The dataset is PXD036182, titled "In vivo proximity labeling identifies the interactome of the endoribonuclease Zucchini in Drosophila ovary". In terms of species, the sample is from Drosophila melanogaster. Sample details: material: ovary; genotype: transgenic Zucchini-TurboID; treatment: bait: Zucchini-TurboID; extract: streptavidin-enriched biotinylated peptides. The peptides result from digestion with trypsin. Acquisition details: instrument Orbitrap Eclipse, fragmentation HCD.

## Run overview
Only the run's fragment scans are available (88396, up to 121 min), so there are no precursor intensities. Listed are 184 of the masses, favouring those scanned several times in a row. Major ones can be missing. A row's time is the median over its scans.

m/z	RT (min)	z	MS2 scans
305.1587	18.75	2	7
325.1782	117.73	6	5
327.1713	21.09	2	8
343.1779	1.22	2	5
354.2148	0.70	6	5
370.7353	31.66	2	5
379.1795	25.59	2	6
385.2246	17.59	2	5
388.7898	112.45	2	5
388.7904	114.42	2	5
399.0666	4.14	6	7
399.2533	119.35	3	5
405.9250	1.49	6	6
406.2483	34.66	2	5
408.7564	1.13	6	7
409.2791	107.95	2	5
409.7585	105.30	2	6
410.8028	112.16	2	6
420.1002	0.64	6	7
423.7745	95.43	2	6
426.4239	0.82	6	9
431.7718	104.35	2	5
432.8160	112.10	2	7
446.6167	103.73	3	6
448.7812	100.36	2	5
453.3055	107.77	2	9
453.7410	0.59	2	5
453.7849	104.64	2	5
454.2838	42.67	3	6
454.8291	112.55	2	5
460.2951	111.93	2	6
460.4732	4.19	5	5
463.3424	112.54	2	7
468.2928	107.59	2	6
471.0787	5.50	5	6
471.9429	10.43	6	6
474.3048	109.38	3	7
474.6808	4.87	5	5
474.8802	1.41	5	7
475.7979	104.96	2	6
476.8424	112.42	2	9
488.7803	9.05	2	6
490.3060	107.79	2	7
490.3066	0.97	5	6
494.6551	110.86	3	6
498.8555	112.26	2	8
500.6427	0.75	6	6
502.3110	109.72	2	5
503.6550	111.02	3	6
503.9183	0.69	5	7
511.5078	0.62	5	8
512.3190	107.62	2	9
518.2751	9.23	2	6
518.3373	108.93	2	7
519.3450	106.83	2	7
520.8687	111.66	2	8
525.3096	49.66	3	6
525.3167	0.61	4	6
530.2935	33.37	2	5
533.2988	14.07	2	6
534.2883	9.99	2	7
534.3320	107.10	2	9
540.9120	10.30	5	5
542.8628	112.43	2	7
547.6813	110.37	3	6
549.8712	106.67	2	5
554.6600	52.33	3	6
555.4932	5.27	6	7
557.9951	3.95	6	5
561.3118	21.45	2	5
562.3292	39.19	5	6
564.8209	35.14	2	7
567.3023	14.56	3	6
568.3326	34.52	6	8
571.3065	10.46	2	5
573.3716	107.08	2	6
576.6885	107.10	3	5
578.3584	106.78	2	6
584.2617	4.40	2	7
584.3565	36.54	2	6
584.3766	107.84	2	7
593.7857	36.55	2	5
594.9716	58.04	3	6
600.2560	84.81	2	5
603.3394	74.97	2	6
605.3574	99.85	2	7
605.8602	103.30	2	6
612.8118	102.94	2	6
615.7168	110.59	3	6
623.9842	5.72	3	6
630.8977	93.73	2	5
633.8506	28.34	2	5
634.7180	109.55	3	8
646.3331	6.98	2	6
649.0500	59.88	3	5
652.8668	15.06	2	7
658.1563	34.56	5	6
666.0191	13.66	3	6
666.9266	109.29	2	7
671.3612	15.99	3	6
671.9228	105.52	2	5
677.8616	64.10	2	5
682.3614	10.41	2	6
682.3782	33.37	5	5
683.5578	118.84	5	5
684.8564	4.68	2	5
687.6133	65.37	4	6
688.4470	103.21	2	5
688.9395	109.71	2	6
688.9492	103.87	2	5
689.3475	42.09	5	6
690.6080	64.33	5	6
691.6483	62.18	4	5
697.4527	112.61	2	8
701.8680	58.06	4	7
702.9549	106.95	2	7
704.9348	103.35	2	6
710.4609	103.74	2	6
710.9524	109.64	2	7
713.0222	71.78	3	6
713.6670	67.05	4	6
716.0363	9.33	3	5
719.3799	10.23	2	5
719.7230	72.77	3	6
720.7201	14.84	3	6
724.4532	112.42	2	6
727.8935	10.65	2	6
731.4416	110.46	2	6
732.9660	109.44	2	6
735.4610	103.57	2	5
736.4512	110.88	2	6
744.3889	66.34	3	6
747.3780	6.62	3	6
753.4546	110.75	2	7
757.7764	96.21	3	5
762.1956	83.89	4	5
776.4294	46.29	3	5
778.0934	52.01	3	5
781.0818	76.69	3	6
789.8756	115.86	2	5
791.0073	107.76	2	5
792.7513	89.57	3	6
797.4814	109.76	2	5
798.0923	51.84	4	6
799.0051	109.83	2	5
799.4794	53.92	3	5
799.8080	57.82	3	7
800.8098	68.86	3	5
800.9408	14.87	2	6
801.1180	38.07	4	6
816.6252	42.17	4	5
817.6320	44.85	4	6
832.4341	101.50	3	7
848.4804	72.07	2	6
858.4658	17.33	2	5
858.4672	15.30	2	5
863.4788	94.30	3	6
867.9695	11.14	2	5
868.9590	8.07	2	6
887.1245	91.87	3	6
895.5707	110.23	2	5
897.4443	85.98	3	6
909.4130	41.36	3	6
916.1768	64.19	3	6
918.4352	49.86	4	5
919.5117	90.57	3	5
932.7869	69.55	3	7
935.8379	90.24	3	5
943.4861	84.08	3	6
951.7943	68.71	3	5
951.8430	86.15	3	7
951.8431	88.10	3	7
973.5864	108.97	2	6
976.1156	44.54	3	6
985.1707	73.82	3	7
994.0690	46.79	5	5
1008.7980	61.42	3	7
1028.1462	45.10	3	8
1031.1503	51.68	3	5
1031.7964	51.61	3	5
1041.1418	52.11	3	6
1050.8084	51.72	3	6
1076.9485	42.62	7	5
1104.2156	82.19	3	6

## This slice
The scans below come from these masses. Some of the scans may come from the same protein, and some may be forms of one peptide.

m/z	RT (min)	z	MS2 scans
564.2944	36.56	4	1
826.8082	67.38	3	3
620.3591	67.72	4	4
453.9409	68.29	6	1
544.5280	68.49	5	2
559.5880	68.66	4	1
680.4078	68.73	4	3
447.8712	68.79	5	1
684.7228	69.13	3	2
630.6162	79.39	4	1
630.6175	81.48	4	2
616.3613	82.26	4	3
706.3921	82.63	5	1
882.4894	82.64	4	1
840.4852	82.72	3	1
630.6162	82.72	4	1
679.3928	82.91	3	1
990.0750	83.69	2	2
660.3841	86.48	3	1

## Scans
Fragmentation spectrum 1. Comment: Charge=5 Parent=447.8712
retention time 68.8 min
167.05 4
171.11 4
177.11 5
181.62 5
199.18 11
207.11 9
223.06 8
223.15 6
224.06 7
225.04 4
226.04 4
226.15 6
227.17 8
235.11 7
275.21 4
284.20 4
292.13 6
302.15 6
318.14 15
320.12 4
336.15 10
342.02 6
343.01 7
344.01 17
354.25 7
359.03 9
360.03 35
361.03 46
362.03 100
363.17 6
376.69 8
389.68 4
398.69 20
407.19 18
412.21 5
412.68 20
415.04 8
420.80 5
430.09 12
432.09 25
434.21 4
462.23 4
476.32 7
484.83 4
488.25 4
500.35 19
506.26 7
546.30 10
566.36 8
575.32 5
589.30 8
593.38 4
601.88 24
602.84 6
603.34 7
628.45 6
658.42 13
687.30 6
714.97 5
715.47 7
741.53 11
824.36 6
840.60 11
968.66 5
Explained peaks: 275.21: y2; 284.20: GLL internal; 302.15: AVM internal; 318.14: b3-H2O; 336.15: b3; 354.25: KPK internal; 363.17: AYQ internal; 407.19: b4; 420.80: y7++; 462.23: AYQV internal; 476.32: y8-NH3++; 484.83: y8++; 488.25: b5-H2O; 500.35: y4; 506.26: b5; 566.36: y9++; 601.88: y10++; 628.45: y5; 658.42: y11++; 714.97: y12++; 715.47: y12++ isotope; 741.53: y6; 840.60: y7; 968.66: y8
Sequence: ATYAVMGLLIAYQVLKPKKK (99%)

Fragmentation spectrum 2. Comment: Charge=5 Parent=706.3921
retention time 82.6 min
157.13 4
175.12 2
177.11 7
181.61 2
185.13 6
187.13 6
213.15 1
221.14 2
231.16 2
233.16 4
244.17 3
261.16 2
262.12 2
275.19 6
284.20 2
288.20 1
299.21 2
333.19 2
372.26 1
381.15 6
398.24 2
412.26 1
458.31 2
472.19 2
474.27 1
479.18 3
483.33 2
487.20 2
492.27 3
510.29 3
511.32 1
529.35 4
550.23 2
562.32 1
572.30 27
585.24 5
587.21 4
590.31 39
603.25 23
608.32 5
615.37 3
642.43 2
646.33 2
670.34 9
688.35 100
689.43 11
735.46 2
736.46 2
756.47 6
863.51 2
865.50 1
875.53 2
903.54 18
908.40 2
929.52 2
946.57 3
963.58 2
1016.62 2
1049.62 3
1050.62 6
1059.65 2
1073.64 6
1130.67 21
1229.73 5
Explained peaks: 233.16: a2; 244.17: y2; 261.16: b2; 284.20: y5-NH3++; 372.26: y3; 875.53: y7; 946.57: y8; 1059.65: y9; 1130.67: y21-NH3++
Sequence: IFNGTTMSGRANVAKATYAVMGLLIAYQVLKPK selected as M+1 (60%)

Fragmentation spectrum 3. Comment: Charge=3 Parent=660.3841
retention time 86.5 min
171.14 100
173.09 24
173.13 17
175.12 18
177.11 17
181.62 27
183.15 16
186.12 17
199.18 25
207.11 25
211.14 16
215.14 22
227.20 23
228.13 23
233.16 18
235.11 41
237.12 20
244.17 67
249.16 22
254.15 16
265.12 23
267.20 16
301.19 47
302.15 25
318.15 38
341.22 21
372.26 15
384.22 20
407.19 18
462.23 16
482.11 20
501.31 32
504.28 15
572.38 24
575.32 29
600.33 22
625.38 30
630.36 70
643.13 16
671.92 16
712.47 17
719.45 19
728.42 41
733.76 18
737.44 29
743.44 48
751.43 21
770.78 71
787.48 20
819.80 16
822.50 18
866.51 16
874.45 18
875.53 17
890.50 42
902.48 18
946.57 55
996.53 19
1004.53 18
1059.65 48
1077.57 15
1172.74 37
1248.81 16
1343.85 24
Against scan 1, this peptide measures about 256.19 Da lighter. Recurring here: scan 1's b4. Moved by the same mass: that scan's y4 to 244.17 (y2 here), y5 to 372.26 (y3 here), y8 to 712.47 (y6 here).
Explained peaks: 173.09: b2; 244.17: y2; 302.15: AVM internal; 318.15: b3-H2O; 341.22: QVL internal; 372.26: y3; 407.19: b4; 462.23: AYQV internal; 504.28: YQVL internal; 671.92: y12++; 712.47: y6; 737.44: y13++; 822.50: y15++; 875.53: y7; 902.48: b9-H2O; 946.57: y8; 1059.65: y9; 1172.74: y10
Sequence: ATYAVMGLLIAYQVLKPK (99%)

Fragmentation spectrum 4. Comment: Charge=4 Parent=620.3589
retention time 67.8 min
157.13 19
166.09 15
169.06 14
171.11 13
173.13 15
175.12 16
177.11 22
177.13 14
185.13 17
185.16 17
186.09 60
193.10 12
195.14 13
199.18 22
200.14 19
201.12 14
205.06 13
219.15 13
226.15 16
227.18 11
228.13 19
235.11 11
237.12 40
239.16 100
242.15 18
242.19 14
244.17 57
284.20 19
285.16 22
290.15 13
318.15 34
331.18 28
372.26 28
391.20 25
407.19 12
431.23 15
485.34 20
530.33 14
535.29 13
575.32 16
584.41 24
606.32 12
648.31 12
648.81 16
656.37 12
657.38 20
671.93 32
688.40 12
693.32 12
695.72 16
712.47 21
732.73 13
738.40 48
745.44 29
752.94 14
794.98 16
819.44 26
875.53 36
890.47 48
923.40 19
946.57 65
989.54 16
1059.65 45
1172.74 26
Relative to scan 3, this peptide measures about 499.28 Da heavier. The peaks in common include scan 3's y2, y3, y6, y7, y8, y9, y10 and y12++.
Explained peaks: 157.13: IA-CO internal; 169.06: b2-NH3; 171.11: VA internal; 185.13: IA internal; 186.09: b2; 199.18: LL-CO internal; 200.14: AK internal; 205.06: M[Oxidation]G internal; 226.15: y2-H2O; 227.18: LL internal; 228.13: QV internal; 235.11: YA internal; 242.19: LK internal; 244.17: y2; 284.20: y5-NH3++; 285.16: b3; 318.15: AVM[Oxidation] internal; 372.26: y3; 391.20: YQV internal; 407.19: ATYA internal; 431.23: M[Oxidation]GLL internal; 485.34: y4; 530.33: y9++; 584.41: y5; 656.37: b7; 671.93: y12++; 712.47: y6; 745.44: y13++; 794.98: y14++; 819.44: b8; 875.53: y7; 890.47: b9; 946.57: y8; 989.54: b10; 1059.65: y9; 1172.74: y10
Sequence: ANVAKATYAVM[Oxidation]GLLIAYQVLKPK (99%)

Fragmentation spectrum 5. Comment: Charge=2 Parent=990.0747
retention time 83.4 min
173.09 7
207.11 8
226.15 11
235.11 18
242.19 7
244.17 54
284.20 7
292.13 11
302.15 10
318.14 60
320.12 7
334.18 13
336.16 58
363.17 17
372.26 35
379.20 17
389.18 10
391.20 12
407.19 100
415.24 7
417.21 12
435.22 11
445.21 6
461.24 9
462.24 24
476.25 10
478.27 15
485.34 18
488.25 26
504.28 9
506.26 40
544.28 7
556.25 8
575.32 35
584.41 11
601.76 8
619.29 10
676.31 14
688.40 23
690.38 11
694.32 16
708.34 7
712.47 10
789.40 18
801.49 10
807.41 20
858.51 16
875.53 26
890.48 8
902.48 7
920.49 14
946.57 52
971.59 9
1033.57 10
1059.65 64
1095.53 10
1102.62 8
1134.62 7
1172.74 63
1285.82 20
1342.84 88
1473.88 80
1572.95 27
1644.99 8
Same neutral mass as scan 3, in a different charge state, but 3 min earlier. Shared peaks include scan 3's b4, y2, y3, y6, y7, y8, y9 and y10.
Explained peaks: 173.09: b2; 207.11: YA-CO internal; 226.15: y2-H2O; 235.11: YA internal; 242.19: LK internal; 244.17: y2; 284.20: GLL internal; 292.13: YQ internal; 302.15: AVM internal; 318.14: b3-H2O; 334.18: YAV internal; 336.16: b3; 363.17: AYQ internal; 372.26: y3; 379.20: a4; 389.18: b4-H2O; 391.20: YQV internal; 407.19: b4; 415.24: MGLL internal; 435.22: TYAV internal; 462.24: AYQV internal; 476.25: IAYQ internal; 478.27: a5; 485.34: y4; 488.25: b5-H2O; 504.28: YQVL internal; 506.26: b5; 584.41: y5; 619.29: b6-H2O; 676.31: b7-H2O; 694.32: b7; 712.47: y6; 789.40: b8-H2O; 807.41: b8; 858.51: y7-NH3; 875.53: y7; 902.48: b9-H2O; 920.49: b9; 946.57: y8; 1033.57: b10; 1059.65: y9; 1172.74: y10; 1285.82: y11; 1342.84: y12; 1473.88: y13; 1572.95: y14
Sequence: ATYAVMGLLIAYQVLKPK (99%)

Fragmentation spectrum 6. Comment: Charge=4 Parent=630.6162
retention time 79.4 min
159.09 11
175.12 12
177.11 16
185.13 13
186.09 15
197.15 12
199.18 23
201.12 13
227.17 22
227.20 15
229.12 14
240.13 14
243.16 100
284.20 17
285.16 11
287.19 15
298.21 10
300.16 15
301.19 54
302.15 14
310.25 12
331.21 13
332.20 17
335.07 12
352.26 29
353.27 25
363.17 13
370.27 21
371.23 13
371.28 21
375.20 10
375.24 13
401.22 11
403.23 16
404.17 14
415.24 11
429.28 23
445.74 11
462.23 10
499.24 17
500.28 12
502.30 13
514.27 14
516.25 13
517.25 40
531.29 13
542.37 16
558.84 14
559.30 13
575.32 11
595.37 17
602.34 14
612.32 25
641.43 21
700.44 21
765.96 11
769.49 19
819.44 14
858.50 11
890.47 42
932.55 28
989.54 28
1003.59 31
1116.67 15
Relative to scan 4, the neutral mass is about 41.03 Da heavier. The peaks in common include scan 4's b2, b3, b8, b9 and b10. Moved by the same mass, divided by the ion's charge: scan 4's y13++ to 765.96.
Explained peaks: 186.09: b2; 284.20: GLL internal; 285.16: b3; 298.21: LIA internal; 301.19: y2; 302.15: AVM internal; 363.17: AYQ internal; 401.22: b8-H2O++; 415.24: MGLL internal; 429.28: y3; 445.74: b9++; 462.23: AYQV internal; 502.30: y8++; 542.37: y4; 558.84: y9++; 641.43: y5; 700.44: y12++; 765.96: y13++; 769.49: y6; 819.44: b8; 890.47: b9; 932.55: y7; 989.54: b10; 1003.59: y8; 1116.67: y9
Sequence: ANVAKATYAVMGLLIAYQVLKPK[Carbamidomethyl] (65%)

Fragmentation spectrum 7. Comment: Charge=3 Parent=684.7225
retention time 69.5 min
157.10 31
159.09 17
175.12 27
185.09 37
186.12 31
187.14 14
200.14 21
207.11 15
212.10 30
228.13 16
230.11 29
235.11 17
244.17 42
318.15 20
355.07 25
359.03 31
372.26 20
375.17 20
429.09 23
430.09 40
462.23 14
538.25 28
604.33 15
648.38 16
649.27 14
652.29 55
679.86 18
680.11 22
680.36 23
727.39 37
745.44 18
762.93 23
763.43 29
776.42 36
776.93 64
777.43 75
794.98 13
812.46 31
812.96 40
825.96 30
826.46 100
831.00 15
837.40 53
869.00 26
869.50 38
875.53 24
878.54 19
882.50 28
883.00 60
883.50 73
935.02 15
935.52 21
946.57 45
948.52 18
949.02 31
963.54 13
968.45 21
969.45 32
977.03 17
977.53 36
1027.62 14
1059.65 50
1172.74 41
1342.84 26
Relative to scan 5, this peptide measures about 73.01 Da heavier. Shared peaks include that scan's y2, y3, y7, y8, y9, y10 and y12.
Explained peaks: 212.10: b2-H2O; 230.11: b2; 244.17: y2; 372.26: y3; 375.17: b3-H2O; 745.44: y13++; 794.98: y14++; 875.53: y7; 946.57: y8; 1059.65: y9; 1172.74: y10; 1342.84: y12
Sequence: [Carbamidomethyl]-ATYAVM[Oxidation]GLLIAYQVLKPK (50%)

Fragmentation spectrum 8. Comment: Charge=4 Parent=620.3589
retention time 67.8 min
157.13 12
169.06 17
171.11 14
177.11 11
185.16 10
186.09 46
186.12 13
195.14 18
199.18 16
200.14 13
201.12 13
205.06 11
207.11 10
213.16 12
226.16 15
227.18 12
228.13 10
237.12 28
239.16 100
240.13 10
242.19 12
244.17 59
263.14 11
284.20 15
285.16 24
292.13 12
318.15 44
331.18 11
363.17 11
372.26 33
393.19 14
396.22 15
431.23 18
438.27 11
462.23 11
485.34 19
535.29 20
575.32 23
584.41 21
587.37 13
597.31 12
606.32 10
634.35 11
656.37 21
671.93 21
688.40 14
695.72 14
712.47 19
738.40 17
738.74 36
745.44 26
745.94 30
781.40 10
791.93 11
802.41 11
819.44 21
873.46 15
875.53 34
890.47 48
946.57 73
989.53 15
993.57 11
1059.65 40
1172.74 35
The same precursor as scan 4 and at about the same time. Shared peaks include that scan's y5, y6, y7, y8, y9, y10, y12++ and y13++.
Explained peaks: 169.06: b2-NH3; 171.11: VA internal; 185.16: VL-CO internal; 186.09: b2; 199.18: LL-CO internal; 200.14: AK internal; 205.06: M[Oxidation]G internal; 213.16: VL internal; 226.16: y2-H2O; 227.18: LL internal; 228.13: QV internal; 242.19: LK internal; 244.17: y2; 284.20: y5-NH3++; 285.16: b3; 292.13: YQ internal; 318.15: AVM[Oxidation] internal; 363.17: AYQ internal; 372.26: y3; 431.23: M[Oxidation]GLL internal; 438.27: y7++; 462.23: AYQV internal; 485.34: y4; 584.41: y5; 597.31: b12++; 656.37: b7; 671.93: y12++; 712.47: y6; 745.44: y13++; 745.94: y13++ isotope; 802.41: b8-NH3; 819.44: b8; 875.53: y7; 890.47: b9; 946.57: y8; 989.53: b10; 1059.65: y9; 1172.74: y10
Sequence: ANVAKATYAVM[Oxidation]GLLIAYQVLKPK (99%)

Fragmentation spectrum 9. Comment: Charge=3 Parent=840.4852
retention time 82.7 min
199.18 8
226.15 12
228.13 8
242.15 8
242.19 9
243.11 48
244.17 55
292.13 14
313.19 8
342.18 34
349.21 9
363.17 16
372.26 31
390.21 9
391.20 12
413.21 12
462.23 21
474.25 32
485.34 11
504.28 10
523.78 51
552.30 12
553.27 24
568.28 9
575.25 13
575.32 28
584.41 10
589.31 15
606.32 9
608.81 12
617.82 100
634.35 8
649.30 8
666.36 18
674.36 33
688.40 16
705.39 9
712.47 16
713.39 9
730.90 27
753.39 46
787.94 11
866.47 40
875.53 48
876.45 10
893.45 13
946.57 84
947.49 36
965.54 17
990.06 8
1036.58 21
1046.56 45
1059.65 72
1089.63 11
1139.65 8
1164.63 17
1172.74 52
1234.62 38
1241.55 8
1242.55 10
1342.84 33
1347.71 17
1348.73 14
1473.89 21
Against scan 4, this peptide measures about 41.03 Da heavier. Shared peaks include scan 4's y3, y4, y5, y6, y7, y8, y9 and y10.
Explained peaks: 226.15: y2-H2O; 228.13: QV internal; 242.19: LK internal; 243.11: b2; 244.17: y2; 292.13: YQ internal; 342.18: b3; 363.17: AYQ internal; 372.26: y3; 391.20: YQV internal; 413.21: b4; 462.23: AYQV internal; 474.25: b9++; 485.34: y4; 504.28: YQVL internal; 523.78: b10++; 584.41: y5; 589.31: b11++; 608.81: b12-H2O++; 617.82: b12++; 674.36: b13++; 712.47: y6; 713.39: b7; 730.90: b14++; 875.53: y7; 876.45: b8; 946.57: y8; 947.49: b9; 990.06: y18++; 1046.56: b10; 1059.65: y9; 1089.63: y20++; 1172.74: y10; 1234.62: b12; 1342.84: y12; 1347.71: b13; 1473.89: y13
Sequence: [Carbamidomethyl]-ANVAKATYAVMGLLIAYQVLKPK (50%)

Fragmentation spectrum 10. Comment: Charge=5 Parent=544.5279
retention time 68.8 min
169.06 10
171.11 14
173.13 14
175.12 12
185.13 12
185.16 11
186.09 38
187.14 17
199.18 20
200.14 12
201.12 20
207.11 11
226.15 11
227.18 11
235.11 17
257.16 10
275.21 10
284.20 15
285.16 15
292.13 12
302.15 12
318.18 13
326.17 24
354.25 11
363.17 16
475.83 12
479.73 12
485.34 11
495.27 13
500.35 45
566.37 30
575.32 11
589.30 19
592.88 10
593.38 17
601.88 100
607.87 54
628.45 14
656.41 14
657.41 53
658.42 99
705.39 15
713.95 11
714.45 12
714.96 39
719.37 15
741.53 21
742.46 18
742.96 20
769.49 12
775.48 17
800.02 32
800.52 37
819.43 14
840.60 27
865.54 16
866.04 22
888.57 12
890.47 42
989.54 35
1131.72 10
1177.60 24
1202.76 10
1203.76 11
Relative to scan 1, the neutral mass is about 483.28 Da heavier. Recurring here: scan 1's y4, y5, y6, y7, y9++, y10++, y11++ and y12++. Shifted by that mass: scan 1's b3 to 819.43 (b8 here), b4 to 890.47 (b9 here), b5 to 989.54 (b10 here).
Explained peaks: 169.06: b2-NH3; 171.11: VA internal; 185.13: IA internal; 186.09: b2; 199.18: LL-CO internal; 200.14: AK internal; 207.11: YA-CO internal; 226.15: KP internal; 227.18: LL internal; 235.11: YA internal; 257.16: a3; 275.21: y2; 284.20: GLL internal; 285.16: b3; 292.13: YQ internal; 302.15: AVM internal; 354.25: KPK internal; 363.17: AYQ internal; 495.27: b10++; 500.35: y4; 566.37: y9++; 589.30: b12++; 601.88: y10++; 628.45: y5; 658.42: y11++; 714.96: y12++; 741.53: y6; 800.02: y14++; 800.52: y14++ isotope; 819.43: b8; 840.60: y7; 865.54: y15++; 866.04: y15++ isotope; 890.47: b9; 989.54: b10; 1131.72: y9; 1177.60: b12; 1202.76: y10; 1203.76: y10 isotope
Sequence: ANVAKATYAVMGLLIAYQVLKPKKK (99%)

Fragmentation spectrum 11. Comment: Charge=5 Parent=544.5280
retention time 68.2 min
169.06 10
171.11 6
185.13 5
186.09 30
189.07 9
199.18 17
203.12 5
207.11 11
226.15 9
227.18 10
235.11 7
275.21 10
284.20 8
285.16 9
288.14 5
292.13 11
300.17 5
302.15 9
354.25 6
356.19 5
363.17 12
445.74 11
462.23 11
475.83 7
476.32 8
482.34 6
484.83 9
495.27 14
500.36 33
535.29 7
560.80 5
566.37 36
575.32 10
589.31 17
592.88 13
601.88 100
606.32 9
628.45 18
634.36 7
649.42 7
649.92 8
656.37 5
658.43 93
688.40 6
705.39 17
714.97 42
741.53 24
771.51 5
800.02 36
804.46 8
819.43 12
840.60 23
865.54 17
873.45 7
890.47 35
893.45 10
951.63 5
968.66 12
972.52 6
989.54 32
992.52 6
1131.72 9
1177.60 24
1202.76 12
The same precursor as scan 10. The peaks in common include scan 10's y9, y9++, y10, y10++, y11++, y12++, y14++ and y15++.
Explained peaks: 169.06: b2-NH3; 171.11: VA internal; 185.13: IA internal; 186.09: b2; 189.07: MG internal; 199.18: LL-CO internal; 207.11: YA-CO internal; 226.15: KP internal; 227.18: LL internal; 235.11: YA internal; 275.21: y2; 284.20: GLL internal; 285.16: b3; 288.14: VMG internal; 292.13: YQ internal; 302.15: AVM internal; 354.25: KPK internal; 356.19: b4; 363.17: AYQ internal; 445.74: b9++; 462.23: AYQV internal; 476.32: y8-NH3++; 482.34: y4-H2O; 484.83: y8++; 495.27: b10++; 500.36: y4; 560.80: b11++; 566.37: y9++; 589.31: b12++; 601.88: y10++; 628.45: y5; 656.37: b7; 658.43: y11++; 714.97: y12++; 741.53: y6; 771.51: y13++; 800.02: y14++; 819.43: b8; 840.60: y7; 865.54: y15++; 873.45: b9-NH3; 890.47: b9; 951.63: y8-NH3; 968.66: y8; 972.52: b10-NH3; 989.54: b10; 1131.72: y9; 1177.60: b12; 1202.76: y10
Sequence: ANVAKATYAVMGLLIAYQVLKPKKK (99%)

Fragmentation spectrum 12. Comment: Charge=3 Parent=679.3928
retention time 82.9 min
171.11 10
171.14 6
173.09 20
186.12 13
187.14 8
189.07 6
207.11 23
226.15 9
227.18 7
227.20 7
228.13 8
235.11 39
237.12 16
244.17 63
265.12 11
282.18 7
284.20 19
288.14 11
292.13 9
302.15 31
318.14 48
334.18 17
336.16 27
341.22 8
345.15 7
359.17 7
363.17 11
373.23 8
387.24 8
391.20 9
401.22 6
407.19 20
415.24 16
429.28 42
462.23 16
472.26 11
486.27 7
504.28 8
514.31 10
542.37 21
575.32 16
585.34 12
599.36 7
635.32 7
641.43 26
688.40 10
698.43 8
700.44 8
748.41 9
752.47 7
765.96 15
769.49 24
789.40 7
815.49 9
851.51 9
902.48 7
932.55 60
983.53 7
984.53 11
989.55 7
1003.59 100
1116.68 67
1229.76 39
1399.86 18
Compared with scan 5, the neutral mass is about 57.02 Da heavier. Recurring here: that scan's b2, b3, b4 and y2. Moved by the same mass: scan 5's y3 to 429.28, y4 to 542.37, y5 to 641.43, y6 to 769.49, y7 to 932.55.
Explained peaks: 171.11: AV internal; 173.09: b2; 189.07: MG internal; 207.11: YA-CO internal; 226.15: y2-H2O; 227.18: LL internal; 228.13: QV internal; 235.11: YA internal; 237.12: TY-CO internal; 244.17: y2; 265.12: TY internal; 284.20: GLL internal; 288.14: VMG internal; 292.13: YQ internal; 302.15: AVM internal; 318.14: b3-H2O; 334.18: YAV internal; 336.16: b3; 341.22: QVL internal; 359.17: AVMG internal; 363.17: AYQ internal; 391.20: YQV internal; 401.22: VMGL internal; 407.19: b4; 415.24: MGLL internal; 429.28: y3; 462.23: AYQV internal; 504.28: YQVL internal; 542.37: y4; 641.43: y5; 700.44: y12++; 752.47: y6-NH3; 765.96: y13++; 769.49: y6; 789.40: b8-H2O; 815.49: y14++; 902.48: b9-H2O; 932.55: y7; 1003.59: y8; 1116.68: y9; 1229.76: y10; 1399.86: y12
Sequence: ATYAVMGLLIAYQVLK[Carbamidomethyl]PK (90%)

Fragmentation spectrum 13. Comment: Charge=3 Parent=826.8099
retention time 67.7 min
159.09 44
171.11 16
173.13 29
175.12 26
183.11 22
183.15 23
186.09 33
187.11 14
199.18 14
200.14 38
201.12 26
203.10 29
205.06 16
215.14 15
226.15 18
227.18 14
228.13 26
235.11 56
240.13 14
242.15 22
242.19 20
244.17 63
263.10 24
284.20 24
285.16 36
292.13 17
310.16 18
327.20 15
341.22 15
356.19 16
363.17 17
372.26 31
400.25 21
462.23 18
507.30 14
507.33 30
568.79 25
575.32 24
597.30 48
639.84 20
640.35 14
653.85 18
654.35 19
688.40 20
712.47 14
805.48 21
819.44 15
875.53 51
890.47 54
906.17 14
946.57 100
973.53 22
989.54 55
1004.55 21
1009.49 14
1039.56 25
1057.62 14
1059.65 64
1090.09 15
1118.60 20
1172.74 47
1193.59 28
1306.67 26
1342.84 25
Same neutral mass as scan 4, in a different charge state and at about the same time. Shared peaks include scan 4's b10, y2, y3, y6, y7, y8, y9 and y10.
Explained peaks: 171.11: VA internal; 186.09: b2; 199.18: LL-CO internal; 200.14: AK internal; 205.06: M[Oxidation]G internal; 226.15: y2-H2O; 227.18: LL internal; 228.13: QV internal; 235.11: YA internal; 242.19: LK internal; 244.17: y2; 284.20: y5-NH3++; 285.16: b3; 292.13: YQ internal; 341.22: QVL internal; 356.19: b4; 363.17: AYQ internal; 372.26: y3; 462.23: AYQV internal; 568.79: b11++; 597.30: b12++; 653.85: b13++; 654.35: b13++ isotope; 712.47: y6; 805.48: precursor-CH4SO+++; 819.44: b8; 875.53: y7; 890.47: b9; 946.57: y8; 989.54: b10; 1059.65: y9; 1172.74: y10; 1193.59: b12; 1306.67: b13; 1342.84: y12
Sequence: ANVAKATYAVM[Oxidation]GLLIAYQVLKPK (99%)

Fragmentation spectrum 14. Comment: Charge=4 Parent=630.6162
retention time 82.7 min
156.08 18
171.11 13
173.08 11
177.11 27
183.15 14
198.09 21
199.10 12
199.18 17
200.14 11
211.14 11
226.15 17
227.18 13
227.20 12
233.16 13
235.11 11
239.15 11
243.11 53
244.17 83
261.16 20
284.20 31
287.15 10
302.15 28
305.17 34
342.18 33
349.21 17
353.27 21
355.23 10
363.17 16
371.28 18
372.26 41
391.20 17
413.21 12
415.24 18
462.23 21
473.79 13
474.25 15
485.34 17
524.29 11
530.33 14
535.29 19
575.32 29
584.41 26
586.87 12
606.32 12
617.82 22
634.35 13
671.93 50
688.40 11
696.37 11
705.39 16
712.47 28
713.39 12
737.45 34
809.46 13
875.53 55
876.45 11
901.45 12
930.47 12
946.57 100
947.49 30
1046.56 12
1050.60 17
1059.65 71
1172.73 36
Against scan 13, the neutral mass is about 41.03 Da heavier. Shared peaks include scan 13's y2, y3, y6, y7, y8, y9 and y10. Moved by the same mass, divided by the ion's charge: that scan's b12++ to 617.82.
Explained peaks: 171.11: VA internal; 199.18: LL-CO internal; 200.14: AK internal; 226.15: y2-H2O; 227.18: LL internal; 235.11: YA internal; 243.11: b2; 244.17: y2; 284.20: y5-NH3++; 302.15: AVM internal; 342.18: b3; 355.23: y3-NH3; 363.17: AYQ internal; 372.26: y3; 391.20: YQV internal; 413.21: b4; 415.24: MGLL internal; 462.23: AYQV internal; 473.79: y8++; 474.25: b9++; 485.34: y4; 524.29: b5-NH3; 530.33: y9++; 584.41: y5; 586.87: y10++; 617.82: b12++; 671.93: y12++; 712.47: y6; 713.39: b7; 737.45: y13++; 875.53: y7; 876.45: b8; 930.47: b9-NH3; 946.57: y8; 947.49: b9; 1046.56: b10; 1059.65: y9; 1172.73: y10
Sequence: [Carbamidomethyl]-ANVAKATYAVMGLLIAYQVLKPK (70%)

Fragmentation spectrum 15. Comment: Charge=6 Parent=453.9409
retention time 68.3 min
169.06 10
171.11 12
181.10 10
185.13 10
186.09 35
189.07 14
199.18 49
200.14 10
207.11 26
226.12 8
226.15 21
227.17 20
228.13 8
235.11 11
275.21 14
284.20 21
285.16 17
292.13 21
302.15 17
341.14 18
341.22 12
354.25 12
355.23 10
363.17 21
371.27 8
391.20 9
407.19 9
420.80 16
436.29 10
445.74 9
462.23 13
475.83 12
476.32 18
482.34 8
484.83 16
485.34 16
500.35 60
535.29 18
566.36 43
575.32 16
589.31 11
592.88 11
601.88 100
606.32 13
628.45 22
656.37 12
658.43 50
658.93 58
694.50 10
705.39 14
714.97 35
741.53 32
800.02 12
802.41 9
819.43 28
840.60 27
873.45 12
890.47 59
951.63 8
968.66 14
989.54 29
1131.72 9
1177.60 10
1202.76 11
Same neutral mass as scan 10, at another charge and at about the same time. Shared peaks include that scan's y7, y9, y9++, y10, y10++, y11++, y12++ and y14++.
Explained peaks: 169.06: b2-NH3; 171.11: VA internal; 185.13: IA internal; 186.09: b2; 189.07: MG internal; 199.18: LL-CO internal; 200.14: AK internal; 207.11: YA-CO internal; 226.15: KP internal; 227.17: LL internal; 228.13: QV internal; 235.11: YA internal; 275.21: y2; 284.20: GLL internal; 285.16: b3; 292.13: YQ internal; 302.15: AVM internal; 341.22: QVL internal; 354.25: KPK internal; 363.17: AYQ internal; 371.27: y6++; 391.20: YQV internal; 407.19: ATYA internal; 420.80: y7++; 445.74: b9++; 462.23: AYQV internal; 476.32: y8-NH3++; 482.34: y4-H2O; 484.83: y8++; 485.34: y8++ isotope; 500.35: y4; 566.36: y9++; 589.31: b12++; 601.88: y10++; 628.45: y5; 656.37: b7; 658.43: y11++; 658.93: y11++ isotope; 714.97: y12++; 741.53: y6; 800.02: y14++; 802.41: b8-NH3; 819.43: b8; 840.60: y7; 873.45: b9-NH3; 890.47: b9; 951.63: y8-NH3; 968.66: y8; 989.54: b10; 1131.72: y9; 1177.60: b12; 1202.76: y10
Sequence: ANVAKATYAVMGLLIAYQVLKPKKK (99%)

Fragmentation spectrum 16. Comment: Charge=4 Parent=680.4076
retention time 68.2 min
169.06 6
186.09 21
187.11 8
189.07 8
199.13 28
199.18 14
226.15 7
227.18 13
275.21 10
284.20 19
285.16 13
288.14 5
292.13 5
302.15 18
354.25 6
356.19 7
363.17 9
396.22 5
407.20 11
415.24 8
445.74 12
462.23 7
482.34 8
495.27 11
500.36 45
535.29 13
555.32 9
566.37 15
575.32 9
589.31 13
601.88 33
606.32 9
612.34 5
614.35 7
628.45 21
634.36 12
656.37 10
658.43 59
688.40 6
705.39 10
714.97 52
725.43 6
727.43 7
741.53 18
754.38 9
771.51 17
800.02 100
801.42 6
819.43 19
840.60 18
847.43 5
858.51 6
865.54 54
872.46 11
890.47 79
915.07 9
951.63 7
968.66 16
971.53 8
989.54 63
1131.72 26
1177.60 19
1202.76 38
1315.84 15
Same neutral mass as scan 15, in a different charge state and at about the same time. Recurring here: scan 15's y8, y9, y9++, y10, y10++, y11++, y12++ and y14++.
Explained peaks: 169.06: b2-NH3; 186.09: b2; 189.07: MG internal; 199.18: LL-CO internal; 226.15: KP internal; 227.18: LL internal; 275.21: y2; 284.20: GLL internal; 285.16: b3; 288.14: VMG internal; 292.13: YQ internal; 302.15: AVM internal; 354.25: KPK internal; 356.19: b4; 363.17: AYQ internal; 415.24: MGLL internal; 445.74: b9++; 462.23: AYQV internal; 482.34: y4-H2O; 495.27: b10++; 500.36: y4; 555.32: b6; 566.37: y9++; 589.31: b12++; 601.88: y10++; 628.45: y5; 656.37: b7; 658.43: y11++; 714.97: y12++; 741.53: y6; 771.51: y13++; 800.02: y14++; 801.42: b8-H2O; 819.43: b8; 840.60: y7; 865.54: y15++; 872.46: b9-H2O; 890.47: b9; 915.07: y16++; 951.63: y8-NH3; 968.66: y8; 971.53: b10-H2O; 989.54: b10; 1131.72: y9; 1177.60: b12; 1202.76: y10; 1315.84: y11
Sequence: ANVAKATYAVMGLLIAYQVLKPKKK (99%)

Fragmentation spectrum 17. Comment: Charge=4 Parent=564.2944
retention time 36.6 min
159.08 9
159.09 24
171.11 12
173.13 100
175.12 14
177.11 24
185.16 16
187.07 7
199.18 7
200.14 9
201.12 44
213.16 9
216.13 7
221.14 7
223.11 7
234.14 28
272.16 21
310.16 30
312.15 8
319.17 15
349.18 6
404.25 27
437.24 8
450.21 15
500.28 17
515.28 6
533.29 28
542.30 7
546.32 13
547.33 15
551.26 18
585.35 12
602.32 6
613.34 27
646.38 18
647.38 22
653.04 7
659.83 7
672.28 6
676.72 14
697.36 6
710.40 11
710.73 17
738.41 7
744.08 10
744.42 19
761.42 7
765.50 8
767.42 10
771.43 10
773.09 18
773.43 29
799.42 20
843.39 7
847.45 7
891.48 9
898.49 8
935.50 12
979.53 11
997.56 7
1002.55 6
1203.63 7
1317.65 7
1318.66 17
Explained peaks: 175.12: y1; 319.17: y3; 450.21: y4; 551.26: y5; 602.32: b18+++; 697.36: y13-H2O++
Sequence: AGEGEKLTGLSKIFNGTTMSGR (60%)

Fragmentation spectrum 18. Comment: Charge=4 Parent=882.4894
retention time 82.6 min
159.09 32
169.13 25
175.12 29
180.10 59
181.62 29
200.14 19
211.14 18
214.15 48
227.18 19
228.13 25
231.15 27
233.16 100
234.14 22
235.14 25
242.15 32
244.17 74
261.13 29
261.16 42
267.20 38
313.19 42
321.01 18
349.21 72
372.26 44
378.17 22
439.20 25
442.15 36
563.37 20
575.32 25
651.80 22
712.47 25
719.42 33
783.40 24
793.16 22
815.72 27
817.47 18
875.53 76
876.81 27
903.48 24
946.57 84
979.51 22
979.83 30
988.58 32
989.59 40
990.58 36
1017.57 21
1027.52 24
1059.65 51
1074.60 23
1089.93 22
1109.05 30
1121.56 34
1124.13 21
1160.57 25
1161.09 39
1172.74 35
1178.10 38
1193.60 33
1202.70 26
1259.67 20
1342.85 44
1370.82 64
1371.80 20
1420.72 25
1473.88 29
Against scan 5, the neutral mass is about 1547.79 Da heavier. Recurring here: that scan's y3, y6, y7, y8, y9, y10, y12 and y13.
Explained peaks: 233.16: a2; 244.17: y2; 261.16: b2; 372.26: y3; 712.47: y6; 875.53: y7; 946.57: y8; 1027.52: b20++; 1059.65: y9; 1121.56: b22++; 1172.74: y10; 1178.10: b23++; 1342.85: y12; 1473.88: y13
Sequence: IFNGTTMSGRANVAKATYAVMGLLIAYQVLKPK (90%)

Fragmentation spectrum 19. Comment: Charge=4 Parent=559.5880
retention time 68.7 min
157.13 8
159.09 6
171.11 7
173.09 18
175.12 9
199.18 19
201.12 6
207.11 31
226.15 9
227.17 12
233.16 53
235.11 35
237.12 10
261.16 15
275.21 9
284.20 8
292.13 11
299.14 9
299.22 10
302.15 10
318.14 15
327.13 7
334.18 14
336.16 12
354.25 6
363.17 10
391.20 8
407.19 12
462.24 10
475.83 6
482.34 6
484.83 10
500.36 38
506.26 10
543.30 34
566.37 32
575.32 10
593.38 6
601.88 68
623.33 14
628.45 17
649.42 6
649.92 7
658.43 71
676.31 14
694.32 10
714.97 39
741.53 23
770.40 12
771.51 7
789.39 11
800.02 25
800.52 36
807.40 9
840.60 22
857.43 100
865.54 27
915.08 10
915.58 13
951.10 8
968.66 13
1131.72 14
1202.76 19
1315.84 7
Same neutral mass as scan 1, at another charge and at about the same time. The peaks in common include scan 1's y6, y7, y8, y8++, y9++, y10++, y11++ and y12++.
Explained peaks: 171.11: AV internal; 173.09: b2; 199.18: LL-CO internal; 207.11: YA-CO internal; 226.15: KP internal; 227.17: LL internal; 235.11: YA internal; 275.21: y2; 284.20: GLL internal; 292.13: YQ internal; 302.15: AVM internal; 318.14: b3-H2O; 334.18: YAV internal; 336.16: b3; 354.25: KPK internal; 363.17: AYQ internal; 391.20: YQV internal; 407.19: b4; 462.24: AYQV internal; 482.34: y4-H2O; 484.83: y8++; 500.36: y4; 506.26: b5; 566.37: y9++; 601.88: y10++; 628.45: y5; 658.43: y11++; 676.31: b7-H2O; 694.32: b7; 714.97: y12++; 741.53: y6; 771.51: y13++; 789.39: b8-H2O; 800.02: y14++; 800.52: y14++ isotope; 807.40: b8; 840.60: y7; 865.54: y15++; 915.08: y16++; 915.58: y16++ isotope; 968.66: y8; 1131.72: y9; 1202.76: y10; 1315.84: y11
Sequence: ATYAVMGLLIAYQVLKPKKK (99%)

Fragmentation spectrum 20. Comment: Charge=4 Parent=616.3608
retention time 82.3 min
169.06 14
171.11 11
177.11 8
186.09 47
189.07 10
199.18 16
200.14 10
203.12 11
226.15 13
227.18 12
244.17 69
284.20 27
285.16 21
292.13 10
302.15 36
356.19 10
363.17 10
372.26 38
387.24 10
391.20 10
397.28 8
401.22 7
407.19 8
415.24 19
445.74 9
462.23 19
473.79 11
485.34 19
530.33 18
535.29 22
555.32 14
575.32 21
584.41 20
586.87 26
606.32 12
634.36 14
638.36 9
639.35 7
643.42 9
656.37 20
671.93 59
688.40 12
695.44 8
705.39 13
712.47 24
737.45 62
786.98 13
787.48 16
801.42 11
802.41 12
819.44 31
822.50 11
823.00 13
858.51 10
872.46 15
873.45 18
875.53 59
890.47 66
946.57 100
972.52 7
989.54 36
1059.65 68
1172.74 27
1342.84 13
Compared with scan 4, the neutral mass is about 15.99 Da lighter. Shared peaks include that scan's y5, y6, y7, y8, y9, y9++, y10 and y12++. Moved by the same mass, divided by the ion's charge: scan 4's y13++ to 737.45, y14++ to 786.98.
Explained peaks: 169.06: b2-NH3; 171.11: VA internal; 186.09: b2; 189.07: MG internal; 199.18: LL-CO internal; 200.14: AK internal; 226.15: y2-H2O; 227.18: LL internal; 244.17: y2; 284.20: y5-NH3++; 285.16: b3; 292.13: YQ internal; 302.15: AVM internal; 356.19: b4; 363.17: AYQ internal; 372.26: y3; 391.20: YQV internal; 397.28: GLLI internal; 401.22: b8-H2O++; 407.19: ATYA internal; 415.24: MGLL internal; 445.74: b9++; 462.23: AYQV internal; 473.79: y8++; 485.34: y4; 530.33: y9++; 555.32: b6; 584.41: y5; 586.87: y10++; 638.36: b7-H2O; 639.35: b7-NH3; 643.42: y11++; 656.37: b7; 671.93: y12++; 695.44: y6-NH3; 712.47: y6; 737.45: y13++; 786.98: y14++; 787.48: y14++ isotope; 801.42: b8-H2O; 802.41: b8-NH3; 819.44: b8; 822.50: y15++; 823.00: y15++ isotope; 858.51: y7-NH3; 872.46: b9-H2O; 873.45: b9-NH3; 875.53: y7; 890.47: b9; 946.57: y8; 972.52: b10-NH3; 989.54: b10; 1059.65: y9; 1172.74: y10; 1342.84: y12
Sequence: ANVAKATYAVMGLLIAYQVLKPK (99%)

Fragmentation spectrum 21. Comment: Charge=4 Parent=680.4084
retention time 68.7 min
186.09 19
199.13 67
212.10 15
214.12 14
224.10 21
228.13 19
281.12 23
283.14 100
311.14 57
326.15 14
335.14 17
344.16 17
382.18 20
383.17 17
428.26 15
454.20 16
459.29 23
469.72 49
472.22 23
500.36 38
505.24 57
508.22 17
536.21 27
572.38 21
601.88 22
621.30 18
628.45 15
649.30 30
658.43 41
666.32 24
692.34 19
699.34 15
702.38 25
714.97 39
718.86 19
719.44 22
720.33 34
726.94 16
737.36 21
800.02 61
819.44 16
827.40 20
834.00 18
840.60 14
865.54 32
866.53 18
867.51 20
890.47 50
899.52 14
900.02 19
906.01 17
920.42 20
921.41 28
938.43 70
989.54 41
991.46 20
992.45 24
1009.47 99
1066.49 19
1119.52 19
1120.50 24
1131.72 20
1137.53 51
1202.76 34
The same neutral mass as scan 11, in a different charge state. Recurring here: that scan's y7, y9, y10, y10++, y11++, y12++, y14++ and y15++.
Explained peaks: 186.09: b2; 500.36: y4; 601.88: y10++; 628.45: y5; 658.43: y11++; 702.38: b14++; 714.97: y12++; 800.02: y14++; 819.44: b8; 840.60: y7; 865.54: y15++; 890.47: b9; 989.54: b10; 1131.72: y9; 1202.76: y10
Sequence: ANVAKATYAVMGLLIAYQVLKPKKK (99%)

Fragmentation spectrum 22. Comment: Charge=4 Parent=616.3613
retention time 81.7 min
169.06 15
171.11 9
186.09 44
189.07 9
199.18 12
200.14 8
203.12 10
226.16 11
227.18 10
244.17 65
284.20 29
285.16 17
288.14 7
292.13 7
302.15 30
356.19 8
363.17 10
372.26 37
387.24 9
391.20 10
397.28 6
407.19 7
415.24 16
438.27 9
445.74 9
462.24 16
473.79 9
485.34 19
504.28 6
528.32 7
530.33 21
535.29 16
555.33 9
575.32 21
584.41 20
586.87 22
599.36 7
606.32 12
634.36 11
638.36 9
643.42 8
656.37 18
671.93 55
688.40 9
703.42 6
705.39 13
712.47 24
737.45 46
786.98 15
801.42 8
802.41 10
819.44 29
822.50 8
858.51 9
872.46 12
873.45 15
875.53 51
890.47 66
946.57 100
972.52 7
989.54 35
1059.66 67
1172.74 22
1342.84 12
The same precursor as scan 20. Recurring here: scan 20's y10, y10++, y11++, y12, y12++, y13++, y14++ and y15++.
Explained peaks: 169.06: b2-NH3; 171.11: VA internal; 186.09: b2; 189.07: MG internal; 199.18: LL-CO internal; 200.14: AK internal; 226.16: y2-H2O; 227.18: LL internal; 244.17: y2; 284.20: y5-NH3++; 285.16: b3; 288.14: VMG internal; 292.13: YQ internal; 302.15: AVM internal; 356.19: b4; 363.17: AYQ internal; 372.26: y3; 391.20: YQV internal; 397.28: GLLI internal; 407.19: ATYA internal; 415.24: MGLL internal; 438.27: y7++; 445.74: b9++; 462.24: AYQV internal; 473.79: y8++; 485.34: y4; 504.28: YQVL internal; 530.33: y9++; 555.33: b6; 584.41: y5; 586.87: y10++; 638.36: b7-H2O; 643.42: y11++; 656.37: b7; 671.93: y12++; 712.47: y6; 737.45: y13++; 786.98: y14++; 801.42: b8-H2O; 802.41: b8-NH3; 819.44: b8; 822.50: y15++; 858.51: y7-NH3; 872.46: b9-H2O; 873.45: b9-NH3; 875.53: y7; 890.47: b9; 946.57: y8; 972.52: b10-NH3; 989.54: b10; 1059.66: y9; 1172.74: y10; 1342.84: y12
Sequence: ANVAKATYAVMGLLIAYQVLKPK (99%)

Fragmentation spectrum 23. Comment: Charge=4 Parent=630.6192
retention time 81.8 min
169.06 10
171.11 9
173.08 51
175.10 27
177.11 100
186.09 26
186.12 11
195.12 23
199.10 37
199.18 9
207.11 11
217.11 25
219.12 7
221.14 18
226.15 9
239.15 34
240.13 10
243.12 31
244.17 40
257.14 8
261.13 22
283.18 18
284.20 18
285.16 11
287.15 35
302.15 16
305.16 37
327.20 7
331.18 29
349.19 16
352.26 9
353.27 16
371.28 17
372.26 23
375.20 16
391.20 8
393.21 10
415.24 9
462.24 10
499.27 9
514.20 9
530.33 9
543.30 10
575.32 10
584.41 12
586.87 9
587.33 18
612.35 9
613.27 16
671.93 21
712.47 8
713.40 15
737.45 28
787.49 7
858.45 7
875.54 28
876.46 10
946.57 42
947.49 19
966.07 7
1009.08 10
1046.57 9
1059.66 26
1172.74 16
Explained peaks: 169.06: b2-NH3; 186.09: b2; 226.15: y2-H2O; 244.17: y2; 284.20: y5-NH3++; 285.16: b3; 302.15: AVM internal; 372.26: y3; 391.20: YQV internal; 415.24: MGLL internal; 462.24: AYQV internal; 530.33: y9++; 584.41: y5; 586.87: y10++; 612.35: b6; 671.93: y12++; 712.47: y6; 713.40: b7; 737.45: y13++; 858.45: b8-H2O; 875.54: y7; 876.46: b8; 946.57: y8; 947.49: b9; 1046.57: b10; 1059.66: y9; 1172.74: y10
Sequence: ANVAK[Carbamidomethyl]ATYAVMGLLIAYQVLKPK (40%)

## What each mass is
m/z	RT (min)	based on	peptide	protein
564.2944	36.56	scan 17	AGEGEKLTGLSKIFNGTTMSGR (uncertain)	Neb-cGP, if the peptide is right
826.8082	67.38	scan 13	ANVAKATYAVM[Oxidation]GLLIAYQVLKPK	Neb-cGP
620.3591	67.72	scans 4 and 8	ANVAKATYAVM[Oxidation]GLLIAYQVLKPK	Neb-cGP
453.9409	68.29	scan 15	ANVAKATYAVMGLLIAYQVLKPKKK	Neb-cGP
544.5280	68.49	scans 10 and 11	ANVAKATYAVMGLLIAYQVLKPKKK	Neb-cGP
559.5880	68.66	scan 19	ATYAVMGLLIAYQVLKPKKK	Neb-cGP
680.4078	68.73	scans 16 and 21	ANVAKATYAVMGLLIAYQVLKPKKK	Neb-cGP
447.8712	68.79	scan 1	ATYAVMGLLIAYQVLKPKKK	Neb-cGP
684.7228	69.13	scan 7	[Carbamidomethyl]-ATYAVM[Oxidation]GLLIAYQVLKPK (uncertain)	Neb-cGP, if the peptide is right
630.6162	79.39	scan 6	ANVAKATYAVMGLLIAYQVLKPK[Carbamidomethyl] (uncertain)	Neb-cGP, if the peptide is right
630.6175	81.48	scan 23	ANVAK[Carbamidomethyl]ATYAVMGLLIAYQVLKPK (only a guess)	Neb-cGP, if the peptide is right
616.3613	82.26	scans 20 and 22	ANVAKATYAVMGLLIAYQVLKPK	Neb-cGP
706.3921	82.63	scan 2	IFNGTTMSGRANVAKATYAVMGLLIAYQVLKPK selected as M+1 (uncertain)	Neb-cGP, if the peptide is right
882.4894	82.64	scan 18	IFNGTTMSGRANVAKATYAVMGLLIAYQVLKPK	Neb-cGP
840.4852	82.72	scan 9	[Carbamidomethyl]-ANVAKATYAVMGLLIAYQVLKPK (uncertain)	Neb-cGP, if the peptide is right
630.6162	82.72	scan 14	[Carbamidomethyl]-ANVAKATYAVMGLLIAYQVLKPK (uncertain)	Neb-cGP, if the peptide is right
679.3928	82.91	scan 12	ATYAVMGLLIAYQVLK[Carbamidomethyl]PK	Neb-cGP
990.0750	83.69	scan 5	ATYAVMGLLIAYQVLKPK	Neb-cGP
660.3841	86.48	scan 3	ATYAVMGLLIAYQVLKPK	Neb-cGP

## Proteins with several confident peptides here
- Scans 1, 3, 4, 5, 8, 10, 11, 12, 13, 15, 16, 18, 19, 20, 21 and 22: 5 peptides of Neb-cGP, isoform A (Neb-cGP, Q9W2U8). These scans cover residues 14-48 of its 48 residues. Scans 2, 6, 7, 9, 14, 17 and 23 may belong here too.